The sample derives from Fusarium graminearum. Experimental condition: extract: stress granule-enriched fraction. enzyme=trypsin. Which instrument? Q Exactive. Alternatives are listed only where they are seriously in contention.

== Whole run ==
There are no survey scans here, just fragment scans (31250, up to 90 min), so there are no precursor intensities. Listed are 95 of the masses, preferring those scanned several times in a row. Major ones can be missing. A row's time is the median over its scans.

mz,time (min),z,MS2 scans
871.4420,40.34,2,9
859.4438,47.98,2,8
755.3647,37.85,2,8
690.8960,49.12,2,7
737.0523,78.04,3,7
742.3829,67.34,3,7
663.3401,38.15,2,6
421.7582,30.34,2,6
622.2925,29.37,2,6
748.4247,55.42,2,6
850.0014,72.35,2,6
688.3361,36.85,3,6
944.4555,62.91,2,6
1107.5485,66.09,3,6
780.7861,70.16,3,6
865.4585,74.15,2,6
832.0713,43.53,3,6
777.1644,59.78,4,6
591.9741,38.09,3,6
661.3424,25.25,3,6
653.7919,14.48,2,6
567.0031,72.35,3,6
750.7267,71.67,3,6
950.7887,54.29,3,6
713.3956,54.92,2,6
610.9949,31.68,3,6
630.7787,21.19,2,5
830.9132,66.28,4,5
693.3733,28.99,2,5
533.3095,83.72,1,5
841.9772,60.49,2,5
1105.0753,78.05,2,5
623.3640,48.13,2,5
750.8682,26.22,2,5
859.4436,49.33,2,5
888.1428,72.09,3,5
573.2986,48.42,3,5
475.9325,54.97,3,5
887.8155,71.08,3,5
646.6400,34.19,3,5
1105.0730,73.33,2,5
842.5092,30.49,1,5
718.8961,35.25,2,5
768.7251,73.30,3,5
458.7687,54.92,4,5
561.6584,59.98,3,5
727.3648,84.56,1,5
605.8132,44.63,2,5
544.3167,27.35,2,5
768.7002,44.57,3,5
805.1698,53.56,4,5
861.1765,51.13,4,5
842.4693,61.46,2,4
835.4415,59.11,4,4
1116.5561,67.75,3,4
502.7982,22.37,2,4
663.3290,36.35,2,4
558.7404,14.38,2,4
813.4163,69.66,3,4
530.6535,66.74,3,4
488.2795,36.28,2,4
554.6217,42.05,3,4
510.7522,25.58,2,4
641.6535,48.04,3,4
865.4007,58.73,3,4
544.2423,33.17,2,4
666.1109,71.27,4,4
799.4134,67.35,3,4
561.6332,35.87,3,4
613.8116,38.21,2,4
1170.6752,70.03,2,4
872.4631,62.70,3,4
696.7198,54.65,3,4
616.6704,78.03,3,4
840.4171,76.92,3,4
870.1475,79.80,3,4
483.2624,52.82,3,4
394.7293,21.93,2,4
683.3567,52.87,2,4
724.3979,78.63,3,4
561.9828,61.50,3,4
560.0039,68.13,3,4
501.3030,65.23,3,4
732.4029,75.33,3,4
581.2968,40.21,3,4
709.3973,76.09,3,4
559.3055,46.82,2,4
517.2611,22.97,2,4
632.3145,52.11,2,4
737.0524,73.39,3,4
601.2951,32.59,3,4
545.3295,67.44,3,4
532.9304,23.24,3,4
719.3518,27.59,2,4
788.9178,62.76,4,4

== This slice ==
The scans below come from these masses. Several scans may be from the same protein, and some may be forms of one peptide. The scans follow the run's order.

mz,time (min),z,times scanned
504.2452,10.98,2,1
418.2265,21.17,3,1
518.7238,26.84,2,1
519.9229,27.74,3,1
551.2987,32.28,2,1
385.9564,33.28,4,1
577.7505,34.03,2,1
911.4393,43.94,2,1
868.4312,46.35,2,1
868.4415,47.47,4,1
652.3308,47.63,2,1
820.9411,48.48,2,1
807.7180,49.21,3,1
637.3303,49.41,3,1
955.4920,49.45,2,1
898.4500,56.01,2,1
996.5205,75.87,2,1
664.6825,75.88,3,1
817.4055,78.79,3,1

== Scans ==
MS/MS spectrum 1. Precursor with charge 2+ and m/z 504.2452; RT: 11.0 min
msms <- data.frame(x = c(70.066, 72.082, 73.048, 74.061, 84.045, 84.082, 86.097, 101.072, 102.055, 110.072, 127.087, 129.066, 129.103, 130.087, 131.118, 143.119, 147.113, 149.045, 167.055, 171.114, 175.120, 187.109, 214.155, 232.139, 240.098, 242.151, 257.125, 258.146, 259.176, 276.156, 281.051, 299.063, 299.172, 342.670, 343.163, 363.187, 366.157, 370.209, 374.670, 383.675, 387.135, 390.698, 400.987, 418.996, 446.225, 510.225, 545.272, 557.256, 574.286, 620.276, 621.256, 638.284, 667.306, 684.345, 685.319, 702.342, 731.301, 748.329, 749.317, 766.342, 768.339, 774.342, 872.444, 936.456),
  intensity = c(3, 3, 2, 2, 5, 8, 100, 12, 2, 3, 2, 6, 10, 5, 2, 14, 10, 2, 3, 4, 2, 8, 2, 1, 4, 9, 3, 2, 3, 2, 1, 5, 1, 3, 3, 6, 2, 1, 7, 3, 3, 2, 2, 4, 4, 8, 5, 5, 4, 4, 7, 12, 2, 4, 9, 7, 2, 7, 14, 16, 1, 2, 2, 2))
Peak assignments: 147.11 [y1 +K]; 276.16 [y2 +E]; 363.19 [y3 +S]; 510.23 [y4 +M(+15.99)]; 638.28 [y5 +Q]; 766.34 [y6 +Q]; 383.68 [y6^2]; 936.46 [y8 +GI]; 129.07 [b2 +AG]; 242.15 [b3 +I]; 370.21 [b4 +Q]; 129.10 [y1-H2O]; 130.09 [y1-NH3]; 258.15 [y2-H2O]; 446.23 [y4-CH4SO]; 574.29 [y5-CH4SO]; 620.28 [y5-H2O]; 621.26 [y5-NH3]; 702.34 [y6-CH4SO]; 748.33 [y6-H2O]; 749.32 [y6-NH3]; 374.67 [y6-H2O^2]; 101.07 [a2]; 214.16 [a3]; 143.12 [internal GI-CO]; 171.11 [internal GI]; 257.13 [internal QQ]; 299.17 [internal GIQ]; 84.05 [imm(E-H2O)]; 84.08 [imm(K-NH3)]; 86.10 [imm(L/I)]; 102.06 [imm(E)]
Possible peptides:
1. AGIQQM(+15.99)SEK: 99%
Source protein: Casein kinase II subunit beta (FUG_LOCUS517, A0A2H3G8I3, Gibberella zeae)

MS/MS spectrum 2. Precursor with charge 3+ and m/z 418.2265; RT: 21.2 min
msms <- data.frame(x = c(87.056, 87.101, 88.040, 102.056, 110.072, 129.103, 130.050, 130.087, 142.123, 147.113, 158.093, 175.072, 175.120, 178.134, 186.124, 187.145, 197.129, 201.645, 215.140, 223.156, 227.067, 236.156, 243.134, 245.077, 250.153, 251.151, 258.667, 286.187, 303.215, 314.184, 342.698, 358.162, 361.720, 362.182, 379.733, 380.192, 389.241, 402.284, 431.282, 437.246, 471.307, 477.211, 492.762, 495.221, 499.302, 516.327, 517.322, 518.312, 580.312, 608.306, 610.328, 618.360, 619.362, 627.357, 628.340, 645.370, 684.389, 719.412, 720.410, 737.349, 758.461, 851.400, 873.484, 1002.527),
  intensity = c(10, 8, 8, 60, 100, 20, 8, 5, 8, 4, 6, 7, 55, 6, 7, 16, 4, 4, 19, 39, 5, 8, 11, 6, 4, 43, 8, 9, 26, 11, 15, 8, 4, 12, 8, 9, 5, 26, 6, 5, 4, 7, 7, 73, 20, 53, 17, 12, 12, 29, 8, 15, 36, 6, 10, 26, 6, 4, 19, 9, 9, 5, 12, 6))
Peak assignments: 175.12 [y1 +R]; 303.22 [y2 +K]; 402.28 [y3 +V]; 201.65 [y3^2]; 516.33 [y4 +N]; 258.67 [y4^2]; 645.37 [y5 +E]; 758.46 [y6 +L]; 379.73 [y6^2]; 873.48 [y7 +D]; 437.25 [y7^2]; 1002.53 [y8 +E]; 251.15 [b2 +HL]; 380.19 [b3 +E]; 495.22 [b4 +D]; 608.31 [b5 +L]; 737.35 [b6 +E]; 851.40 [b7 +N]; 158.09 [y1-NH3]; 286.19 [y2-NH3]; 499.30 [y4-NH3]; 250.15 [y4-NH3^2]; 627.36 [y5-H2O]; 628.34 [y5-NH3]; 314.18 [y5-H2O^2]; 492.76 [y8-H2O^2]; 362.18 [b3-H2O]; 477.21 [b4-H2O]; 223.16 [a2]; 580.31 [a5]; 215.14 [internal LE-CO]; 227.07 [internal ED-H2O]; 243.13 [internal LE]; 245.08 [internal ED]; 358.16 [internal LED]; 87.06 [imm(N)]; 88.04 [imm(D)]; 102.06 [imm(E)]; 110.07 [imm(H)]
Possible peptides:
1. HLEDLENVKR: 99%
Source protein: 1-(5-phosphoribosyl)-5-[(5-phosphoribosylamino)methylideneamino] imidazole-4-carboxamide isomerase (MDCFG202_LOCUS12309, A0A2H3HTY9, Gibberella zeae)

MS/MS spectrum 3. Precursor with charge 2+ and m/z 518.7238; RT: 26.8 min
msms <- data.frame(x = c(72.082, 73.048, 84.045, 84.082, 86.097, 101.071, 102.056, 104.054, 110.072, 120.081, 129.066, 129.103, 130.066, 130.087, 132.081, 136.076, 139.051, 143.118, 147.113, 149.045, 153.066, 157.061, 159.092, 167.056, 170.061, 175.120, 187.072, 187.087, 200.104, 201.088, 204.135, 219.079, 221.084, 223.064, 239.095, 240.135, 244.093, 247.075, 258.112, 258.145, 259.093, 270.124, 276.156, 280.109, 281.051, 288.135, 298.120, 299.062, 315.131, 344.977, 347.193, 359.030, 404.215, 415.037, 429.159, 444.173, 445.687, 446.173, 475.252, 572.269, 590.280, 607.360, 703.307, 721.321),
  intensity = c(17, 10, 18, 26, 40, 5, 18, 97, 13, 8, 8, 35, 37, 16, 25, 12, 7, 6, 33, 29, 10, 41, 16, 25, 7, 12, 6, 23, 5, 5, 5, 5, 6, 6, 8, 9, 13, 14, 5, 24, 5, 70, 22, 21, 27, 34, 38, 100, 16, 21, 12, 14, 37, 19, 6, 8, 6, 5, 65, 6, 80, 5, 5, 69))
Peak assignments: 147.11 [y1 +K]; 276.16 [y2 +E]; 347.19 [y3 +A]; 404.22 [y4 +G]; 475.25 [y5 +A]; 590.28 [y6 +D]; 721.32 [y7 +M]; 129.10 [y1-H2O]; 130.09 [y1-NH3]; 258.15 [y2-H2O]; 572.27 [y6-H2O]; 703.31 [y7-H2O]; 445.69 [y8-NH3^2]; 298.12 [b2-H2O]; 429.16 [b3-H2O]; 102.06 [a1]; 288.14 [a2]; 101.07 [internal AG-CO]; 129.07 [internal AG]; 187.07 [internal DA]; 200.10 [internal AGA]; 201.09 [internal AE]; 219.08 [internal MD-CO]; 244.09 [internal DAG]; 247.08 [internal MD]; 315.13 [internal DAGA]; 84.05 [imm(E-H2O)]; 84.08 [imm(K-NH3)]; 104.05 [imm(M)]; 159.09 [imm(W)]
Possible peptides:
1. EWMDAGAEK: 99%
Source protein: 1-(5-phosphoribosyl)-5-[(5-phosphoribosylamino)methylideneamino] imidazole-4-carboxamide isomerase (MDCFG202_LOCUS12309, A0A2H3HTY9, Gibberella zeae)

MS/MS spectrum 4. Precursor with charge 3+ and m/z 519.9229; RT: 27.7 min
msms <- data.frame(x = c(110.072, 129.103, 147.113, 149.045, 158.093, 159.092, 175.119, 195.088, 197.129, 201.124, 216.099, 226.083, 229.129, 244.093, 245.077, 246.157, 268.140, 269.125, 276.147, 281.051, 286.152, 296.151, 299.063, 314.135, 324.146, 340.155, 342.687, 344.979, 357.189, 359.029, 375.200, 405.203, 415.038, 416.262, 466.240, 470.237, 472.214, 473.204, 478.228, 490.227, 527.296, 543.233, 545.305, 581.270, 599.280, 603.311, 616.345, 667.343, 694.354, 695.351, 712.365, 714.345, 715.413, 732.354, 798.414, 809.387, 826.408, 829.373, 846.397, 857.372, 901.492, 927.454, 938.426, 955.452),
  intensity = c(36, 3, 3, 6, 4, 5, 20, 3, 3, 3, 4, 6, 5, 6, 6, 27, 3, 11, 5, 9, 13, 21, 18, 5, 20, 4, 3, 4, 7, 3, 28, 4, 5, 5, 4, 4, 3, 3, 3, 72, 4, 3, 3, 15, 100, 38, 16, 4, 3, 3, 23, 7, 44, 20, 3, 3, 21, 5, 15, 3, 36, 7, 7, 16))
Peak assignments: 175.12 [y1 +R]; 246.16 [y2 +A]; 375.20 [y3 +E]; 490.23 [y4 +D]; 603.31 [y5 +L]; 732.35 [y6 +E]; 846.40 [y7 +N]; 286.15 [b2 +ER]; 599.28 [b5 +PTD]; 712.37 [b6 +I]; 826.41 [b7 +N]; 955.45 [b8 +E]; 478.23 [b8^2]; 158.09 [y1-NH3]; 229.13 [y2-NH3]; 357.19 [y3-H2O]; 472.21 [y4-H2O]; 473.20 [y4-NH3]; 714.35 [y6-H2O]; 829.37 [y7-NH3]; 268.14 [b2-H2O]; 269.13 [b2-NH3]; 466.24 [b4-H2O]; 581.27 [b5-H2O]; 694.35 [b6-H2O]; 809.39 [b7-NH3]; 938.43 [b8-NH3]; 798.41 [a7]; 927.45 [a8]; 216.10 [internal NE-CO]; 226.08 [internal NE-H2O]; 244.09 [internal NE]; 245.08 [internal DE]; 314.14 [internal PTD]; 470.24 [internal RPTD]
Possible peptides:
1. ERPTDINELDEAR: 99%
Source protein: Casein kinase II subunit beta (FUG_LOCUS517, A0A2H3G8I3, Gibberella zeae)

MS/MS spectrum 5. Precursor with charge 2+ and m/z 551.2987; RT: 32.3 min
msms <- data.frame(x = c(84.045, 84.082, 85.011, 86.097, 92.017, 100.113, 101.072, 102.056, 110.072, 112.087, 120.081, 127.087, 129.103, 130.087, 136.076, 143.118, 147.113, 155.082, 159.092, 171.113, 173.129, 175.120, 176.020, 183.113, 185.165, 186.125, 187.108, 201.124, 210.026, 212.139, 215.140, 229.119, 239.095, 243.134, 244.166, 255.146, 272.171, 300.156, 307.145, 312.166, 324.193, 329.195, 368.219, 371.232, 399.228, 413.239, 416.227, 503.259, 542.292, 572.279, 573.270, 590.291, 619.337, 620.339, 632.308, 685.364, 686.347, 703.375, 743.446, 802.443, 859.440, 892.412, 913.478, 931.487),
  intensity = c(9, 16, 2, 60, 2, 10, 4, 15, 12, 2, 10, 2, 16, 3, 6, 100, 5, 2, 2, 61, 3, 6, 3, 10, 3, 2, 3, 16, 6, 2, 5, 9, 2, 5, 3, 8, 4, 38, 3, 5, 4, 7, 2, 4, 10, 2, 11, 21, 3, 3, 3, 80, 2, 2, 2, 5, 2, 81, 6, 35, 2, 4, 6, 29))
Peak assignments: 175.12 [y1 +R]; 272.17 [y2 +P]; 329.20 [y3 +G]; 416.23 [y4 +S]; 503.26 [y5 +S]; 590.29 [y6 +S]; 703.38 [y7 +L]; 802.44 [y8 +V]; 931.49 [y9 +E]; 171.11 [b2 +GI]; 300.16 [b3 +E]; 399.23 [b4 +V]; 255.15 [y2-NH3]; 312.17 [y3-NH3]; 572.28 [y6-H2O]; 573.27 [y6-NH3]; 685.36 [y7-H2O]; 686.35 [y7-NH3]; 913.48 [y9-H2O]; 143.12 [a2]; 371.23 [a4]; 542.29 [parent-H2O^2]; 127.09 [internal GP-CO]; 155.08 [internal GP]; 173.13 [internal LS-CO]; 183.11 [internal LS-H2O]; 201.12 [internal LS]; 215.14 [internal IE-CO]; 229.12 [internal EV]; 243.13 [internal IE]; 84.05 [imm(E-H2O)]; 86.10 [imm(L/I)]; 102.06 [imm(E)]; 112.09 [imm(R-NH3)]
Possible peptides:
1. GIEVLSSSGPR: 99%
Source protein: Casein kinase II subunit beta (FUG_LOCUS517, A0A2H3G8I3, Gibberella zeae)

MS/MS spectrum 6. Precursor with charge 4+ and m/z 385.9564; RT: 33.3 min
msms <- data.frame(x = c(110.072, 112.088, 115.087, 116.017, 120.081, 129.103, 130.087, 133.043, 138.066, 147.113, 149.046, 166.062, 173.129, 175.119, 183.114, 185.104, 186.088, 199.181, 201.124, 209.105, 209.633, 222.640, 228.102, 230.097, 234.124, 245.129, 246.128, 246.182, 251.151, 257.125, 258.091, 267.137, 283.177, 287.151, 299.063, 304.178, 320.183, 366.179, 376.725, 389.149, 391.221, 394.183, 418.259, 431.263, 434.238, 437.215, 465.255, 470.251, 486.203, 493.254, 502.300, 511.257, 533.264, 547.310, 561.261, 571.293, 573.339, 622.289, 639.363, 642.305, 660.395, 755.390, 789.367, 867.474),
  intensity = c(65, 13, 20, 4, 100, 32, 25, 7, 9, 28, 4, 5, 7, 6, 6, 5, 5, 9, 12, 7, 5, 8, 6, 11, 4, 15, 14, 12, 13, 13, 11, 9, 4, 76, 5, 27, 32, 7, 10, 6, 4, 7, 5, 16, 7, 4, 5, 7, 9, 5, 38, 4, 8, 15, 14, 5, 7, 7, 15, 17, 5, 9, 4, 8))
Peak assignments: 147.11 [y1 +K]; 246.18 [y2 +V]; 431.26 [y4 +GQ]; 502.30 [y5 +A]; 639.36 [y6 +H]; 320.18 [y6^2]; 376.73 [y7^2 +L]; 867.47 [y8 +D]; 434.24 [y8^2]; 465.26 [y12^3]; 304.18 [b2 +FR]; 561.26 [b4 +PC(+57.02)]; 789.37 [b6 +ID]; 129.10 [y1-H2O]; 130.09 [y1-NH3]; 287.15 [b2-NH3]; 511.26 [b8-H2O^2]; 533.26 [a4]; 186.09 [internal GQ]; 209.11 [internal HA]; 230.10 [internal PC(+57.02)-CO]; 251.15 [internal LH]; 257.13 [internal AGQ]; 258.09 [internal PC(+57.02)]; 366.18 [internal DLH]; 389.15 [internal C(+57.02)ID]; 394.18 [internal HAGQ]; 437.22 [internal DLHA]; 486.20 [internal PC(+57.02)ID]; 110.07 [imm(H)]; 112.09 [imm(R-NH3)]; 120.08 [imm(F)]; 133.04 [imm(C(cam))]
Possible peptides:
1. FRPC(+57.02)IDLHAGQVK: 99%
Source protein: 1-(5-phosphoribosyl)-5-[(5-phosphoribosylamino)methylideneamino] imidazole-4-carboxamide isomerase (MDCFG202_LOCUS12309, A0A2H3HTY9, Gibberella zeae)

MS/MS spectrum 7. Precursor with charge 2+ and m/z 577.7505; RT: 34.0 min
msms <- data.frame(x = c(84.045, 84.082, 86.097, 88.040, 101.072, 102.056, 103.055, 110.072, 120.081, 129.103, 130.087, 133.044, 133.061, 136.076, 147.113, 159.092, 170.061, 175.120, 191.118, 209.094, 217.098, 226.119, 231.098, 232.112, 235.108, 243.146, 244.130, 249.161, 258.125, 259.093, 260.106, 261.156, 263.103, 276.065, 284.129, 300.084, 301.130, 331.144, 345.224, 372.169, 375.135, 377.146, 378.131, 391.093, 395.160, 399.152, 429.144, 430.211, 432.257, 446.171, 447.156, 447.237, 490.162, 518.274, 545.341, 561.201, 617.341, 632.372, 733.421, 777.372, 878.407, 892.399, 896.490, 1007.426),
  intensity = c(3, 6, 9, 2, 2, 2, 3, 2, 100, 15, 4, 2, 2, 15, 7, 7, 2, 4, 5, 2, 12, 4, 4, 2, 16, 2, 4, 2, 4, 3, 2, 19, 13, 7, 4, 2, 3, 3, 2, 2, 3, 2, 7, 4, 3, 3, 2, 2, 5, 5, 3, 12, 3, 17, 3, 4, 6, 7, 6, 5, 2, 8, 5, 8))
Peak assignments: 147.11 [y1 +K]; 261.16 [y2 +N]; 447.24 [y3 +W]; 518.27 [y4 +A]; 617.34 [y5 +V]; 777.37 [y6 +C(+57.02)]; 892.40 [y7 +D]; 1007.43 [y8 +D]; 263.10 [b2 +FD]; 378.13 [b3 +D]; 129.10 [y1-H2O]; 130.09 [y1-NH3]; 243.15 [y2-H2O]; 244.13 [y2-NH3]; 430.21 [y3-NH3]; 235.11 [a2]; 232.11 [internal C(+57.02)V-CO]; 258.13 [internal AW]; 260.11 [internal C(+57.02)V]; 276.07 [internal DC(+57.02)]; 301.13 [internal WN]; 331.14 [internal C(+57.02)VA]; 372.17 [internal AWN]; 375.14 [internal DC(+57.02)V]; 391.09 [internal DDC(+57.02)]; 446.17 [internal DC(+57.02)VA]; 490.16 [internal DDC(+57.02)V]; 84.08 [imm(K-NH3)]; 88.04 [imm(D)]; 120.08 [imm(F)]; 133.04 [imm(C(cam))]; 159.09 [imm(W)]
Possible peptides:
1. FDDC(+57.02)VAWNK: 99%
Source protein: 1-(5-phosphoribosyl)-5-[(5-phosphoribosylamino)methylideneamino] imidazole-4-carboxamide isomerase (MDCFG202_LOCUS12309, A0A2H3HTY9, Gibberella zeae)

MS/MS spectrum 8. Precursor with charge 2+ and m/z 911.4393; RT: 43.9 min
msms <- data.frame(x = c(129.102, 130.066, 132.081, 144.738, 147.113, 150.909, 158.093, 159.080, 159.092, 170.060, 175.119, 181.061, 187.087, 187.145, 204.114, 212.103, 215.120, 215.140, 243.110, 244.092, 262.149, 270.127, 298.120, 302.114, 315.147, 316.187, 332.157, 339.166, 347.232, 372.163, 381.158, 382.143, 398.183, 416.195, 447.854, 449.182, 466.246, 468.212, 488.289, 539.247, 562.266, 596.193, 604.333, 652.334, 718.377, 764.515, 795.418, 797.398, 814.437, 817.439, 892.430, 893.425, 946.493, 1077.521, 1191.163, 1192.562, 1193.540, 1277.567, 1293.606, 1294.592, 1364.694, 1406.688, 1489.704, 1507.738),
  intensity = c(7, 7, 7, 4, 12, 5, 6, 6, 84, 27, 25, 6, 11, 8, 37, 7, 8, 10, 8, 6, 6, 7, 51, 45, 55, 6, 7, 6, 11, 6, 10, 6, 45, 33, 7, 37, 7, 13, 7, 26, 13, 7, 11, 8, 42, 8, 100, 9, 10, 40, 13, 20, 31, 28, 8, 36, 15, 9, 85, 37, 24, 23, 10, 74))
Peak assignments: 147.11 [y1 +K]; 347.23 [y3 +SI]; 604.33 [y5 +QE]; 718.38 [y6 +N]; 817.44 [y7 +V]; 946.49 [y8 +E]; 1077.52 [y9 +M]; 1192.56 [y10 +D]; 1293.61 [y11 +T]; 1406.69 [y12 +I]; 1507.74 [y13 +T]; 315.15 [b2 +WQ]; 416.20 [b3 +T]; 129.10 [y1-H2O]; 298.12 [b2-NH3]; 398.18 [b3-H2O]; 187.15 [internal TI-CO]; 215.14 [internal TI]; 243.11 [internal NQ]; 316.19 [internal TIT]; 159.09 [imm(W)]
Possible peptides:
1. WQTITDMEVNQESIK: 99%
Source protein: 1-(5-phosphoribosyl)-5-[(5-phosphoribosylamino)methylideneamino] imidazole-4-carboxamide isomerase (MDCFG202_LOCUS12309, A0A2H3HTY9, Gibberella zeae)

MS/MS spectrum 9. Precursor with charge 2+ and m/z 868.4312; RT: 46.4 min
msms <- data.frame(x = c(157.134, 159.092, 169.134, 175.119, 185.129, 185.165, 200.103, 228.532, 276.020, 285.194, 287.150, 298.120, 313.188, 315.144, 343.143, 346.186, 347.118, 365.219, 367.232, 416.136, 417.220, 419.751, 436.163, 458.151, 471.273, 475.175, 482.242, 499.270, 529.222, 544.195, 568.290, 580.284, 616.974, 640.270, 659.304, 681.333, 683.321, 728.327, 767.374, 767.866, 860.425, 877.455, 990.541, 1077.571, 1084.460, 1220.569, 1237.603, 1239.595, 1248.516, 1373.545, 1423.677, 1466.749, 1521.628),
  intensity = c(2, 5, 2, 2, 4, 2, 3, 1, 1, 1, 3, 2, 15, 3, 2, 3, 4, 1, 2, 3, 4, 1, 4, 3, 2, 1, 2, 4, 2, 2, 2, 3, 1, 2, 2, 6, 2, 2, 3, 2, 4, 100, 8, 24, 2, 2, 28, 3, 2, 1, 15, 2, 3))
Peak assignments: 175.12 [y1 +R]; 346.19 [y4 +GGG]; 417.22 [y5 +A]; 580.28 [y6 +Y]; 681.33 [y7 +T]; 877.46 [y9 +PV]; 990.54 [y10 +I]; 1077.57 [y11 +S]; 1237.60 [y12 +C(+57.02)]; 1423.68 [y13 +W]; 185.13 [b2 +LA]; 313.19 [b3 +Q]; 499.27 [b4 +W]; 659.30 [b5 +C(+57.02)]; 860.43 [y9-NH3]; 1220.57 [y12-NH3]; 767.37 [y14-H2O^2]; 767.87 [y14-NH3^2]; 482.24 [b4-NH3]; 728.33 [b6-H2O]; 157.13 [a2]; 285.19 [a3]; 471.27 [a4]; 200.10 [internal AQ]; 287.15 [internal QW-CO]; 315.14 [internal QW]; 347.12 [internal WC(+57.02)]; 475.18 [internal QWC(+57.02)]; 159.09 [imm(W)]
Possible peptides:
1. LAQWC(+57.02)SIPVTYAGGGR: 99%
Source protein: 1-(5-phosphoribosyl)-5-[(5-phosphoribosylamino)methylideneamino] imidazole-4-carboxamide isomerase (MDCFG202_LOCUS12309, A0A2H3HTY9, Gibberella zeae)

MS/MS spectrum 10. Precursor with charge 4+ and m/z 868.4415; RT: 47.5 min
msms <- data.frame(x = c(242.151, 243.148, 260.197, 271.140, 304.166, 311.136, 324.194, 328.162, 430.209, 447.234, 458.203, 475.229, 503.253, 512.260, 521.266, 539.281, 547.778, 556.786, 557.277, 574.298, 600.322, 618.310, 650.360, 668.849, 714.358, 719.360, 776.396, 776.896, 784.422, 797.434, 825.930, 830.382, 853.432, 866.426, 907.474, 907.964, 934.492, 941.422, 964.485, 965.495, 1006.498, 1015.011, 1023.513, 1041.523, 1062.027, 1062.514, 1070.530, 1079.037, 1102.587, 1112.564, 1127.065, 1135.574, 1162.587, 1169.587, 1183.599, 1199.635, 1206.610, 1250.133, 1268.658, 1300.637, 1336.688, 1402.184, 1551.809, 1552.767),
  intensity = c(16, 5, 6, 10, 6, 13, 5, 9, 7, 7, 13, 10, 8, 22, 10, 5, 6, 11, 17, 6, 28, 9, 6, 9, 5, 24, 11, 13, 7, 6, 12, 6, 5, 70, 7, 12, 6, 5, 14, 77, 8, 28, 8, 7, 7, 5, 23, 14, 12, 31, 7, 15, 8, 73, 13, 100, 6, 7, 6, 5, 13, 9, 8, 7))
Peak assignments: 650.36 [y5]; 797.43 [y6 +F]; 934.49 [y7 +H]; 1102.59 [y9 +PA]; 1199.64 [y10 +P]; 600.32 [y10^2]; 1336.69 [y11 +H]; 668.85 [y11^2]; 776.40 [y13^2 +SQ]; 825.93 [y14^2 +V]; 907.47 [y15^2 +Y]; 964.49 [y16^2 +N]; 1015.01 [y17^2 +T]; 1079.04 [y18^2 +Q]; 1135.57 [y19^2 +L]; 1206.61 [y21^2 +AA]; 1250.13 [y22^2 +S]; 242.15 [b2 +QI]; 784.42 [b8]; 1006.50 [y17-NH3^2]; 1070.53 [y18-NH3^2]; 1127.07 [y19-NH3^2]; 1162.59 [y20-NH3^2]; 324.19 [b3-NH3]; 539.28 [b6-NH3]; 1041.52 [b11-H2O]; 1112.56 [b12-H2O]; 1183.60 [b13-H2O]; 1402.18 [b27-H2O^2]; 776.90 [y13^2 iso1]
Possible peptides:
1. QIVGGTLDSTSAALQTNYVSQHPPAHFAQLYR: 99%
Source protein: 1-(5-phosphoribosyl)-5-[(5-phosphoribosylamino)methylideneamino] imidazole-4-carboxamide isomerase (MDCFG202_LOCUS12309, A0A2H3HTY9, Gibberella zeae)

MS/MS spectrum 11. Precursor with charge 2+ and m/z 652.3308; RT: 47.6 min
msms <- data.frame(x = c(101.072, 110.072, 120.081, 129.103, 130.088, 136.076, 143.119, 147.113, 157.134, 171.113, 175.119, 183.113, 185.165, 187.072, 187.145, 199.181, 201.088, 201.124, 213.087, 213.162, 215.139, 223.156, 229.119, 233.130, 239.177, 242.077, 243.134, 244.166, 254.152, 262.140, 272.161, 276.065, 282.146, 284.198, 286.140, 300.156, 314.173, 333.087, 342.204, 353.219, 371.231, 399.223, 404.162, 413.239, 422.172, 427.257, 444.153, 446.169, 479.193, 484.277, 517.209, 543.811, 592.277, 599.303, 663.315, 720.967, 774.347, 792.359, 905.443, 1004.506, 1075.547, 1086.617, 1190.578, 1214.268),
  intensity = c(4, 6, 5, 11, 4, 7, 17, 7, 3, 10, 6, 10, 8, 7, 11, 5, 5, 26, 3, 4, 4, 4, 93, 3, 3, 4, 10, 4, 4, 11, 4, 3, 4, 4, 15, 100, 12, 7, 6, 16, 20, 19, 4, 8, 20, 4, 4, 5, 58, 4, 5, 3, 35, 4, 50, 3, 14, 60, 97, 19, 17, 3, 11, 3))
Peak assignments: 147.11 [y1 +K]; 262.14 [y2 +D]; 422.17 [y3 +C(+57.02)]; 479.19 [y4 +G]; 592.28 [y5 +L]; 663.32 [y6 +A]; 792.36 [y7 +E]; 905.44 [y8 +L]; 1004.51 [y9 +V]; 1075.55 [y10 +A]; 1190.58 [y11 +D]; 229.12 [b2 +LD]; 300.16 [b3 +A]; 399.22 [b4 +V]; 129.10 [y1-H2O]; 130.09 [y1-NH3]; 404.16 [y3-H2O]; 774.35 [y7-H2O]; 282.15 [b3-H2O]; 201.12 [a2]; 272.16 [a3]; 371.23 [a4]; 143.12 [internal AV-CO]; 171.11 [internal AV]; 185.17 [internal VL-CO]; 187.07 [internal DA]; 201.09 [internal EA]; 213.16 [internal VL]; 215.14 [internal LE-CO]; 243.13 [internal LE]; 276.07 [internal C(+57.02)D]; 284.20 [internal AVL]; 286.14 [internal DAV]; 314.17 [internal LEA]; 333.09 [internal GC(+57.02)D]; 342.20 [internal VLE]; 413.24 [internal AVLE]; 427.26 [internal LEAL]; 446.17 [internal LGC(+57.02)D]
Possible peptides:
1. LDAVLEALGC(+57.02)DK: 99%
Source protein: 1-(5-phosphoribosyl)-5-[(5-phosphoribosylamino)methylideneamino] imidazole-4-carboxamide isomerase (MDCFG202_LOCUS12309, A0A2H3HTY9, Gibberella zeae)

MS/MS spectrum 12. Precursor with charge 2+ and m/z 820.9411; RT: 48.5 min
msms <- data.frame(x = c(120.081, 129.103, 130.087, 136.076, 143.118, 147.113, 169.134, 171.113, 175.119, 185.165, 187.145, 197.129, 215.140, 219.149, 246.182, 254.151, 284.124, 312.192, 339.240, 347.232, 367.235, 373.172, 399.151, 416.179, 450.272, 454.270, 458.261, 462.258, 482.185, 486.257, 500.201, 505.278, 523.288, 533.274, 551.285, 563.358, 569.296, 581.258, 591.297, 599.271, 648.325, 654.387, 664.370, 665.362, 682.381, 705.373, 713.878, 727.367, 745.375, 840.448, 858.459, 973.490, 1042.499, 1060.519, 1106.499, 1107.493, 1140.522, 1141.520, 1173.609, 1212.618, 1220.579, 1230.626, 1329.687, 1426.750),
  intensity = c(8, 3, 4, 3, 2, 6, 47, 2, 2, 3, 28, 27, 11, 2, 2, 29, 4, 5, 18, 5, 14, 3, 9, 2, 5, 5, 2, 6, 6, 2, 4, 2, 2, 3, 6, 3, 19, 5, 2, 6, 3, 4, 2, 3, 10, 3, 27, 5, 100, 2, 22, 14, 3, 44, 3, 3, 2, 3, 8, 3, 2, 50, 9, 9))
Peak assignments: 147.11 [y1 +K]; 246.18 [y2 +V]; 347.23 [y3 +T]; 462.26 [y4 +D]; 591.30 [y5 +E]; 648.33 [y6 +G]; 745.38 [y7 +P]; 858.46 [y8 +I]; 973.49 [y9 +D]; 1060.52 [y10 +S]; 1173.61 [y11 +L]; 1230.63 [y12 +G]; 1329.69 [y13 +V]; 1426.75 [y14 +P]; 713.88 [y14^2]; 215.14 [b2 +TL]; 312.19 [b3 +P]; 129.10 [y1-H2O]; 130.09 [y1-NH3]; 727.37 [y7-H2O]; 840.45 [y8-H2O]; 1212.62 [y12-H2O]; 197.13 [b2-H2O]; 450.27 [b5-H2O]; 563.36 [b6-H2O]; 187.15 [a2]; 143.12 [internal GL-CO]; 171.11 [internal GL]; 254.15 [internal PVG]; 284.12 [internal PGE]; 367.24 [internal LPVG]; 373.17 [internal GLSD]; 399.15 [internal PGED]; 454.27 [internal PVGLS]; 500.20 [internal PGEDT]; 569.30 [internal PVGLSD]; 599.27 [internal PGEDTV]
Possible peptides:
1. TLPVGLSDIPGEDTVK: 99%
Source protein: Casein kinase II subunit beta (FUG_LOCUS517, A0A2H3G8I3, Gibberella zeae)

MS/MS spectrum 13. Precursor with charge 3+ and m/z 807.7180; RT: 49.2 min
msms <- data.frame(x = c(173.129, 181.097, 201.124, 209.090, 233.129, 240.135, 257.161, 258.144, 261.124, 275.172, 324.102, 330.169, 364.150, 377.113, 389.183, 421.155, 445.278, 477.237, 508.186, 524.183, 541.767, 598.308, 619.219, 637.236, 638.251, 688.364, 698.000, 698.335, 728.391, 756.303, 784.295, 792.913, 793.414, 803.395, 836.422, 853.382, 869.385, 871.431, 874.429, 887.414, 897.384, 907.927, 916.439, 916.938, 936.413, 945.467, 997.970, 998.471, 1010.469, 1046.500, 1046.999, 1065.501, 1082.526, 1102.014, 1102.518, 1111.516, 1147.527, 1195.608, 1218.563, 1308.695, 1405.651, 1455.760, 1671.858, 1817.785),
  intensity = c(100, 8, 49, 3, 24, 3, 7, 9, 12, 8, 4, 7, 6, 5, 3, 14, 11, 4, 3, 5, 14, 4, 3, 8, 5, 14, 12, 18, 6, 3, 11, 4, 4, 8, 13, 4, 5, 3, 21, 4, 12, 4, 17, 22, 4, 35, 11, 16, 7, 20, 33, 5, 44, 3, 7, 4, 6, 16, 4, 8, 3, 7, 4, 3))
Peak assignments: 275.17 [y2 +QK]; 445.28 [y4 +GL]; 688.36 [y6 +NE]; 803.40 [y7 +D]; 874.43 [y8 +A]; 945.47 [y9 +A]; 1082.53 [y10 +H]; 541.77 [y10^2]; 1195.61 [y11 +I]; 598.31 [y11^2]; 1308.70 [y12 +L]; 1455.76 [y13 +F]; 728.39 [y13^2]; 792.91 [y14^2 +E]; 836.42 [y15^2 +S]; 916.44 [y16^2 +C(+57.02)]; 997.97 [y17^2 +Y]; 1046.50 [y18^2 +P]; 698.00 [y18^3]; 201.12 [b2 +SL]; 330.17 [b3 +E]; 257.16 [y2-H2O]; 258.14 [y2-NH3]; 1065.50 [y10-NH3]; 907.93 [y16-NH3^2]; 1102.01 [y19-H2O^2]; 173.13 [a2]; 233.13 [internal PY-CO]; 261.12 [internal PY]; 324.10 [internal YC(+57.02)]; 364.15 [internal SEF]; 377.11 [internal C(+57.02)SE]; 421.16 [internal PYC(+57.02)]; 477.24 [internal SEFL]; 508.19 [internal PYC(+57.02)S]; 524.18 [internal C(+57.02)SEF]; 784.30 [internal PYC(+57.02)SEF]; 698.34 [y18^3 iso1]; 793.41 [y14^2 iso1]; 916.94 [y16^2 iso1]; 998.47 [y17^2 iso1]; 1047.00 [y18^2 iso1]; 1102.52 [y19-H2O^2 iso1]
Possible peptides:
1. SLEPYC(+57.02)SEFLIHAADNEGLQK: 99%
Source protein: 1-(5-phosphoribosyl)-5-[(5-phosphoribosylamino)methylideneamino] imidazole-4-carboxamide isomerase (MDCFG202_LOCUS12309, A0A2H3HTY9, Gibberella zeae)

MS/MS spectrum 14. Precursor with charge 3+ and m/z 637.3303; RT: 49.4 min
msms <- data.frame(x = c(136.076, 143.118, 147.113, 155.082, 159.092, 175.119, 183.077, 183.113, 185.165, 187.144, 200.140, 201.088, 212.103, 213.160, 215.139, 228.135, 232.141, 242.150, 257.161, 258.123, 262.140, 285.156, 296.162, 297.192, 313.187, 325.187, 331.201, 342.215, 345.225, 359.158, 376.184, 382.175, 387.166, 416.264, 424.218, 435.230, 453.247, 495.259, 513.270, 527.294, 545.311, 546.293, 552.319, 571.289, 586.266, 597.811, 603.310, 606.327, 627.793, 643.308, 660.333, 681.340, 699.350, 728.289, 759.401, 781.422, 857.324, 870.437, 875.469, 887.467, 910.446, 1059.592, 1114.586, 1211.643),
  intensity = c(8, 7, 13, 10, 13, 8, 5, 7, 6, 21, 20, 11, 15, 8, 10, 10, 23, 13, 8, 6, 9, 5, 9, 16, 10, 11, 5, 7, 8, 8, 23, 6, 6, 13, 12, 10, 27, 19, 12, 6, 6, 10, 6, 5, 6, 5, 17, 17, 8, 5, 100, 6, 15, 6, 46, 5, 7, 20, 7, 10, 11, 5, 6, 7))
Peak assignments: 147.11 [y1 +K]; 262.14 [y2 +D]; 376.18 [y3 +N]; 546.29 [y5 +GI]; 603.31 [y6 +G]; 660.33 [y7 +G]; 759.40 [y8 +V]; 887.47 [y9 +Q]; 1114.59 [y12 +GGL]; 1211.64 [y13 +P]; 606.33 [y13^2]; 201.09 [b2 +EA]; 513.27 [b5 +LQA]; 699.35 [b6 +W]; 910.45 [b9 +PGG]; 359.16 [y3-NH3]; 643.31 [y7-NH3]; 870.44 [y9-NH3]; 435.23 [y9-H2O^2]; 597.81 [y13-NH3^2]; 183.08 [b2-H2O]; 296.16 [b3-H2O]; 424.22 [b4-H2O]; 495.26 [b5-H2O]; 681.34 [b6-H2O]; 155.08 [internal PG]; 200.14 [internal QV-CO]; 212.10 [internal PGG]; 228.14 [internal QV]; 242.15 [internal LQ]; 258.12 [internal AW]; 285.16 [internal QVG]; 313.19 [internal ALQ]; 325.19 [internal PGGL]; 453.25 [internal PGGLQ]; 552.32 [internal PGGLQV]; 159.09 [imm(W)]
Possible peptides:
1. EALQAWPGGLQVGGGINDK: 99%
Source protein: 1-(5-phosphoribosyl)-5-[(5-phosphoribosylamino)methylideneamino] imidazole-4-carboxamide isomerase (MDCFG202_LOCUS12309, A0A2H3HTY9, Gibberella zeae)

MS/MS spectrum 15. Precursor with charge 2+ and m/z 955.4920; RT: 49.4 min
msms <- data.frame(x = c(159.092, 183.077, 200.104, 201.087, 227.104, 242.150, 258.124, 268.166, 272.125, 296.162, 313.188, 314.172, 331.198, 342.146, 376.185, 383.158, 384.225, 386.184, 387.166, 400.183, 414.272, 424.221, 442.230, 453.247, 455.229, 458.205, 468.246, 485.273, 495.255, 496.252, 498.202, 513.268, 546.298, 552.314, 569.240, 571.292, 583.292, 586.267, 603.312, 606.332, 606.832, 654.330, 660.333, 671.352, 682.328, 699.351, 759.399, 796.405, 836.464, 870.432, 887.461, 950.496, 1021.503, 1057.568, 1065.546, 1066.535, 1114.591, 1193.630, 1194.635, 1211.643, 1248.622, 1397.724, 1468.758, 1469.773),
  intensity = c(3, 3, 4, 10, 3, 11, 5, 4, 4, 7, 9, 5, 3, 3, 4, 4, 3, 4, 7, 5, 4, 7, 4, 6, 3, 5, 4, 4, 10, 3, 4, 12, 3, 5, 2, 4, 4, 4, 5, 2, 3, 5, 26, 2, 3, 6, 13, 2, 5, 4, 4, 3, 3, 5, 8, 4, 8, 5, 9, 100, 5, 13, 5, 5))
The same neutral mass as scan 14, at another charge and at about the same time. Shared peaks include scan 14's y3, y6, y7, y8, y9, y12, y13 and y13^2.
Peak assignments: 376.19 [y3 +NDK]; 603.31 [y6 +GGI]; 660.33 [y7 +G]; 759.40 [y8 +V]; 887.46 [y9 +Q]; 1057.57 [y11 +GL]; 1114.59 [y12 +G]; 1211.64 [y13 +P]; 606.33 [y13^2]; 1397.72 [y14 +W]; 1468.76 [y15 +A]; 201.09 [b2 +EA]; 314.17 [b3 +L]; 442.23 [b4 +Q]; 513.27 [b5 +A]; 699.35 [b6 +W]; 796.41 [b7 +P]; 870.43 [y9-NH3]; 1193.63 [y13-H2O]; 183.08 [b2-H2O]; 296.16 [b3-H2O]; 424.22 [b4-H2O]; 495.26 [b5-H2O]; 682.33 [b6-NH3]; 485.27 [a5]; 671.35 [a6]; 200.10 [internal QA]; 242.15 [internal LQ]; 258.12 [internal AW]; 313.19 [internal ALQ]; 384.23 [internal ALQA]; 386.18 [internal QAW]; 400.18 [internal GIND]; 453.25 [internal PGGLQ]; 552.31 [internal PGGLQV]; 159.09 [imm(W)]; 606.83 [y13^2 iso1]; 1469.77 [y15 iso1]
Possible peptides:
1. EALQAWPGGLQVGGGINDK: 99%
Source protein: 1-(5-phosphoribosyl)-5-[(5-phosphoribosylamino)methylideneamino] imidazole-4-carboxamide isomerase (MDCFG202_LOCUS12309, A0A2H3HTY9, Gibberella zeae)

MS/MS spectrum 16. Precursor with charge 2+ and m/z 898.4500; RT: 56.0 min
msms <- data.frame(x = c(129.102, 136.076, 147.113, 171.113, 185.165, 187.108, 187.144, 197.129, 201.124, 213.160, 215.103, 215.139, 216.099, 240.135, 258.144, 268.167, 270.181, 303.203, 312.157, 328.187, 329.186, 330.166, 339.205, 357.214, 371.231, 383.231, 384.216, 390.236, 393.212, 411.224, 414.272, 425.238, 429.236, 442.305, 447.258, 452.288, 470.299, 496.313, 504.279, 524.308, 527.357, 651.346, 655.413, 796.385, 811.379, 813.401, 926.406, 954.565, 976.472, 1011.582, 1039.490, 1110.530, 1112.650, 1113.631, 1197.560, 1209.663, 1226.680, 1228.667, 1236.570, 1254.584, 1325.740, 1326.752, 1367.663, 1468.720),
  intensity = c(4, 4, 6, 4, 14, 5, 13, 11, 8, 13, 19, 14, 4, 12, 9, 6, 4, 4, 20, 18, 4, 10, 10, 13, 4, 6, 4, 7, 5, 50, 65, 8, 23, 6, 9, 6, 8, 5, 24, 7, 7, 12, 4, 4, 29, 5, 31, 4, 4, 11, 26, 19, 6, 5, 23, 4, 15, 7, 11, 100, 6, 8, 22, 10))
Peak assignments: 147.11 [y1 +K]; 303.20 [y3 +GV]; 390.24 [y4 +S]; 447.26 [y5 +G]; 504.28 [y6 +G]; 651.35 [y7 +F]; 811.38 [y8 +C(+57.02)]; 926.41 [y9 +D]; 1039.49 [y10 +L]; 1110.53 [y11 +A]; 1197.56 [y12 +S]; 1254.58 [y13 +G]; 1367.66 [y14 +I]; 1468.72 [y15 +T]; 215.10 [b2 +VD]; 328.19 [b3 +L]; 429.24 [b4 +T]; 129.10 [y1-H2O]; 1236.57 [y13-H2O]; 411.22 [b4-H2O]; 524.31 [b5-H2O]; 187.11 [a2]; 171.11 [internal IG]; 187.14 [internal LT-CO]; 197.13 [internal LT-H2O]; 215.14 [internal LT]; 216.10 [internal GSA]; 240.14 [internal IGS-H2O]; 258.14 [internal IGS]; 312.16 [internal DLT-H2O]; 330.17 [internal DLT]
Possible peptides:
1. VDLTIGSALDC(+57.02)FGGSGVK: 99%
Source protein: 1-(5-phosphoribosyl)-5-[(5-phosphoribosylamino)methylideneamino] imidazole-4-carboxamide isomerase (MDCFG202_LOCUS12309, A0A2H3HTY9, Gibberella zeae)
Probably mixed in: VLGSLVNTGGEIQIPGIK, charge 2, m/z 898.02; its peaks: 213.16 [b2]; 270.18 [b3]; 357.21 [b4]; 414.27 [y4]; 470.30 [b5]; 527.36 [y5]; 655.41 [y6]; 954.57 [y9]; 1011.58 [y10]; 1226.68 [y12]; 1325.74 [y13]

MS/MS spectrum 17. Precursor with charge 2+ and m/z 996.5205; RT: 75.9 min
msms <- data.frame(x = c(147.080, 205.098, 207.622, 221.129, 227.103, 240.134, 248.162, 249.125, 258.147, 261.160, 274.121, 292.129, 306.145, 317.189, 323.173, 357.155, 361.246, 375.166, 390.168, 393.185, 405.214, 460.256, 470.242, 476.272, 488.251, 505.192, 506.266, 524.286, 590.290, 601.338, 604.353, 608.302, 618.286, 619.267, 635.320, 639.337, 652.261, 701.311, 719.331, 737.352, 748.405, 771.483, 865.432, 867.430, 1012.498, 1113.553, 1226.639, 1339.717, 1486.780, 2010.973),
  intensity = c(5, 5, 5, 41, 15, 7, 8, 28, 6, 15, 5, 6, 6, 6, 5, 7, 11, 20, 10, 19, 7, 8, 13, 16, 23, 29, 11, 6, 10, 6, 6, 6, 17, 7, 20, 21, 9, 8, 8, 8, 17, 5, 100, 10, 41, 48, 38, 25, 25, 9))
Peak assignments: 248.16 [y2 +TK]; 361.25 [y3 +L]; 476.27 [y4 +D]; 639.34 [y5 +Y]; 865.43 [y7 +PE]; 1012.50 [y8 +F]; 1113.55 [y9 +T]; 1226.64 [y10 +L]; 1339.72 [y11 +L]; 1486.78 [y12 +F]; 249.13 [b2 +TF]; 306.15 [b3 +G]; 506.27 [b5 +SL]; 375.17 [b4-H2O]; 488.25 [b5-H2O]; 635.32 [b6-H2O]; 748.41 [b7-H2O]; 221.13 [a2]; 205.10 [internal FG]; 227.10 [internal PE]; 240.13 [internal GSL-H2O]; 258.15 [internal GSL]; 261.16 [internal LF]; 274.12 [internal FGS-H2O]; 292.13 [internal FGS]; 390.17 [internal PEY]; 405.21 [internal FGSL]; 505.19 [internal PEYD]; 719.33 [internal PEYDLT]
Possible peptides:
1. TFGSLFLLTFPEYDLTK: 99%
Source protein: Casein kinase II subunit beta (FUG_LOCUS517, A0A2H3G8I3, Gibberella zeae)

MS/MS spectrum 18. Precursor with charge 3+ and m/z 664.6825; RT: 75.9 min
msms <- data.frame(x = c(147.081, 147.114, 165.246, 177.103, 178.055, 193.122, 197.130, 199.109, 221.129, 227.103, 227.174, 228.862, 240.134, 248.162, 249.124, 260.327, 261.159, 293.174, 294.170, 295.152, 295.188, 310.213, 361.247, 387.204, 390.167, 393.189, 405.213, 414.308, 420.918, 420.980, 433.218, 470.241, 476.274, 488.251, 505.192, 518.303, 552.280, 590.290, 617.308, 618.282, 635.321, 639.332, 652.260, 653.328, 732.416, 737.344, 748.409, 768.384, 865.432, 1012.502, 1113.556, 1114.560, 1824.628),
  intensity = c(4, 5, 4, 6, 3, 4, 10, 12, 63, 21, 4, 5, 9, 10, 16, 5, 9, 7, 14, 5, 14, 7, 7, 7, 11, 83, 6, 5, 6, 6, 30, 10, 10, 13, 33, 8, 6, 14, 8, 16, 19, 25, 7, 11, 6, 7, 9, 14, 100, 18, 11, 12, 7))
The same neutral mass as scan 17, in a different charge state and at about the same time. Recurring here: scan 17's b2, y2, y3, y4, y5, y7, y8 and y9.
Peak assignments: 147.11 [y1 +K]; 248.16 [y2 +T]; 361.25 [y3 +L]; 476.27 [y4 +D]; 639.33 [y5 +Y]; 768.38 [y6 +E]; 865.43 [y7 +P]; 433.22 [y7^2]; 1012.50 [y8 +F]; 1113.56 [y9 +T]; 249.12 [b2 +TF]; 653.33 [b6]; 488.25 [b5-H2O]; 635.32 [b6-H2O]; 748.41 [b7-H2O]; 221.13 [a2]; 199.11 [internal PE-CO]; 227.10 [internal PE]; 227.17 [internal LL]; 261.16 [internal LF]; 390.17 [internal PEY]; 405.21 [internal FGSL]; 505.19 [internal PEYD]; 618.28 [internal PEYDL]; 1114.56 [y9 iso1]
Possible peptides:
1. TFGSLFLLTFPEYDLTK: 99%
Source protein: Casein kinase II subunit beta (FUG_LOCUS517, A0A2H3G8I3, Gibberella zeae)

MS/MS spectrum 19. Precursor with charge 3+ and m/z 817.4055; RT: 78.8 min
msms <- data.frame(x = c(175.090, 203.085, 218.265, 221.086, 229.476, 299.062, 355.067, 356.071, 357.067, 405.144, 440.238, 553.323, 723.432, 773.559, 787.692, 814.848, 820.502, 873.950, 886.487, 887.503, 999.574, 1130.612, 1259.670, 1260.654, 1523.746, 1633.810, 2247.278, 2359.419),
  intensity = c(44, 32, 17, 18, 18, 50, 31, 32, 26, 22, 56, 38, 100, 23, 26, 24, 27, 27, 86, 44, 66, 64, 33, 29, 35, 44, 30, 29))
Peak assignments: 440.24 [y3 +HQR]; 553.32 [y4 +I]; 723.43 [y6 +GL]; 886.49 [y7 +Y]; 999.57 [y8 +L]; 1130.61 [y9 +M]; 1259.67 [y10 +E]; 1633.81 [y14]; 873.95 [y15^2 +I]; 203.09 [b2 +MA]; 405.14 [b4 +SD]; 175.09 [a2]
Possible peptides:
1. MASDLSVIESSAEMLYGLIHQR: 99%
Source protein: Casein kinase II subunit beta (FUG_LOCUS517, A0A2H3G8I3, Gibberella zeae)

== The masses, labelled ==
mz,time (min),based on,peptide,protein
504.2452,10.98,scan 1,AGIQQM(+15.99)SEK,Casein kinase II subunit beta (A0A2H3G8I3)
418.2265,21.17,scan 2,HLEDLENVKR,1-(5-phosphoribosyl)-5-[(5-phosphoribosylamino)methylideneamino] imidazole-4-carboxamide isomerase (A0A2H3HTY9)
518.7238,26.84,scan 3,EWMDAGAEK,1-(5-phosphoribosyl)-5-[(5-phosphoribosylamino)methylideneamino] imidazole-4-carboxamide isomerase (A0A2H3HTY9)
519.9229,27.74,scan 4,ERPTDINELDEAR,Casein kinase II subunit beta (A0A2H3G8I3)
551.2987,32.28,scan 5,GIEVLSSSGPR,Casein kinase II subunit beta (A0A2H3G8I3)
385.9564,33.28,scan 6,FRPC(+57.02)IDLHAGQVK,1-(5-phosphoribosyl)-5-[(5-phosphoribosylamino)methylideneamino] imidazole-4-carboxamide isomerase (A0A2H3HTY9)
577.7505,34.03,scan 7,FDDC(+57.02)VAWNK,1-(5-phosphoribosyl)-5-[(5-phosphoribosylamino)methylideneamino] imidazole-4-carboxamide isomerase (A0A2H3HTY9)
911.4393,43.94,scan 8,WQTITDMEVNQESIK,1-(5-phosphoribosyl)-5-[(5-phosphoribosylamino)methylideneamino] imidazole-4-carboxamide isomerase (A0A2H3HTY9)
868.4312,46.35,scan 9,LAQWC(+57.02)SIPVTYAGGGR,1-(5-phosphoribosyl)-5-[(5-phosphoribosylamino)methylideneamino] imidazole-4-carboxamide isomerase (A0A2H3HTY9)
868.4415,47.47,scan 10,QIVGGTLDSTSAALQTNYVSQHPPAHFAQLYR,1-(5-phosphoribosyl)-5-[(5-phosphoribosylamino)methylideneamino] imidazole-4-carboxamide isomerase (A0A2H3HTY9)
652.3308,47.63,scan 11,LDAVLEALGC(+57.02)DK,1-(5-phosphoribosyl)-5-[(5-phosphoribosylamino)methylideneamino] imidazole-4-carboxamide isomerase (A0A2H3HTY9)
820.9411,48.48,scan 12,TLPVGLSDIPGEDTVK,Casein kinase II subunit beta (A0A2H3G8I3)
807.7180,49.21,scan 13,SLEPYC(+57.02)SEFLIHAADNEGLQK,1-(5-phosphoribosyl)-5-[(5-phosphoribosylamino)methylideneamino] imidazole-4-carboxamide isomerase (A0A2H3HTY9)
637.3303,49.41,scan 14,EALQAWPGGLQVGGGINDK,1-(5-phosphoribosyl)-5-[(5-phosphoribosylamino)methylideneamino] imidazole-4-carboxamide isomerase (A0A2H3HTY9)
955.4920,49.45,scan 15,EALQAWPGGLQVGGGINDK,1-(5-phosphoribosyl)-5-[(5-phosphoribosylamino)methylideneamino] imidazole-4-carboxamide isomerase (A0A2H3HTY9)
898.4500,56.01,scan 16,VDLTIGSALDC(+57.02)FGGSGVK,1-(5-phosphoribosyl)-5-[(5-phosphoribosylamino)methylideneamino] imidazole-4-carboxamide isomerase (A0A2H3HTY9)
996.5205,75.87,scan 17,TFGSLFLLTFPEYDLTK,Casein kinase II subunit beta (A0A2H3G8I3)
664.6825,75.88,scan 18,TFGSLFLLTFPEYDLTK,Casein kinase II subunit beta (A0A2H3G8I3)
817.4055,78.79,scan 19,MASDLSVIESSAEMLYGLIHQR,Casein kinase II subunit beta (A0A2H3G8I3)

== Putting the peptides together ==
- Scans 1, 4, 5, 12, 17, 18 and 19: 6 peptides of Casein kinase II subunit beta (FUG_LOCUS517, A0A2H3G8I3, Gibberella zeae). These scans cover residues 95-116, 122-130, 149-164, 192-208, 210-220 and 270-282 of its 341 residues.
- Scans 2, 3, 6, 7, 8, 9, 10, 11, 13, 14, 15 and 16: 11 peptides of 1-(5-phosphoribosyl)-5-[(5-phosphoribosylamino)methylideneamino] imidazole-4-carboxamide isomerase (MDCFG202_LOCUS12309, A0A2H3HTY9, Gibberella zeae). These scans cover residues 4-48, 70-88, 92-100, 135-146, 170-205, 215-240 and 246-272 of its 276 residues.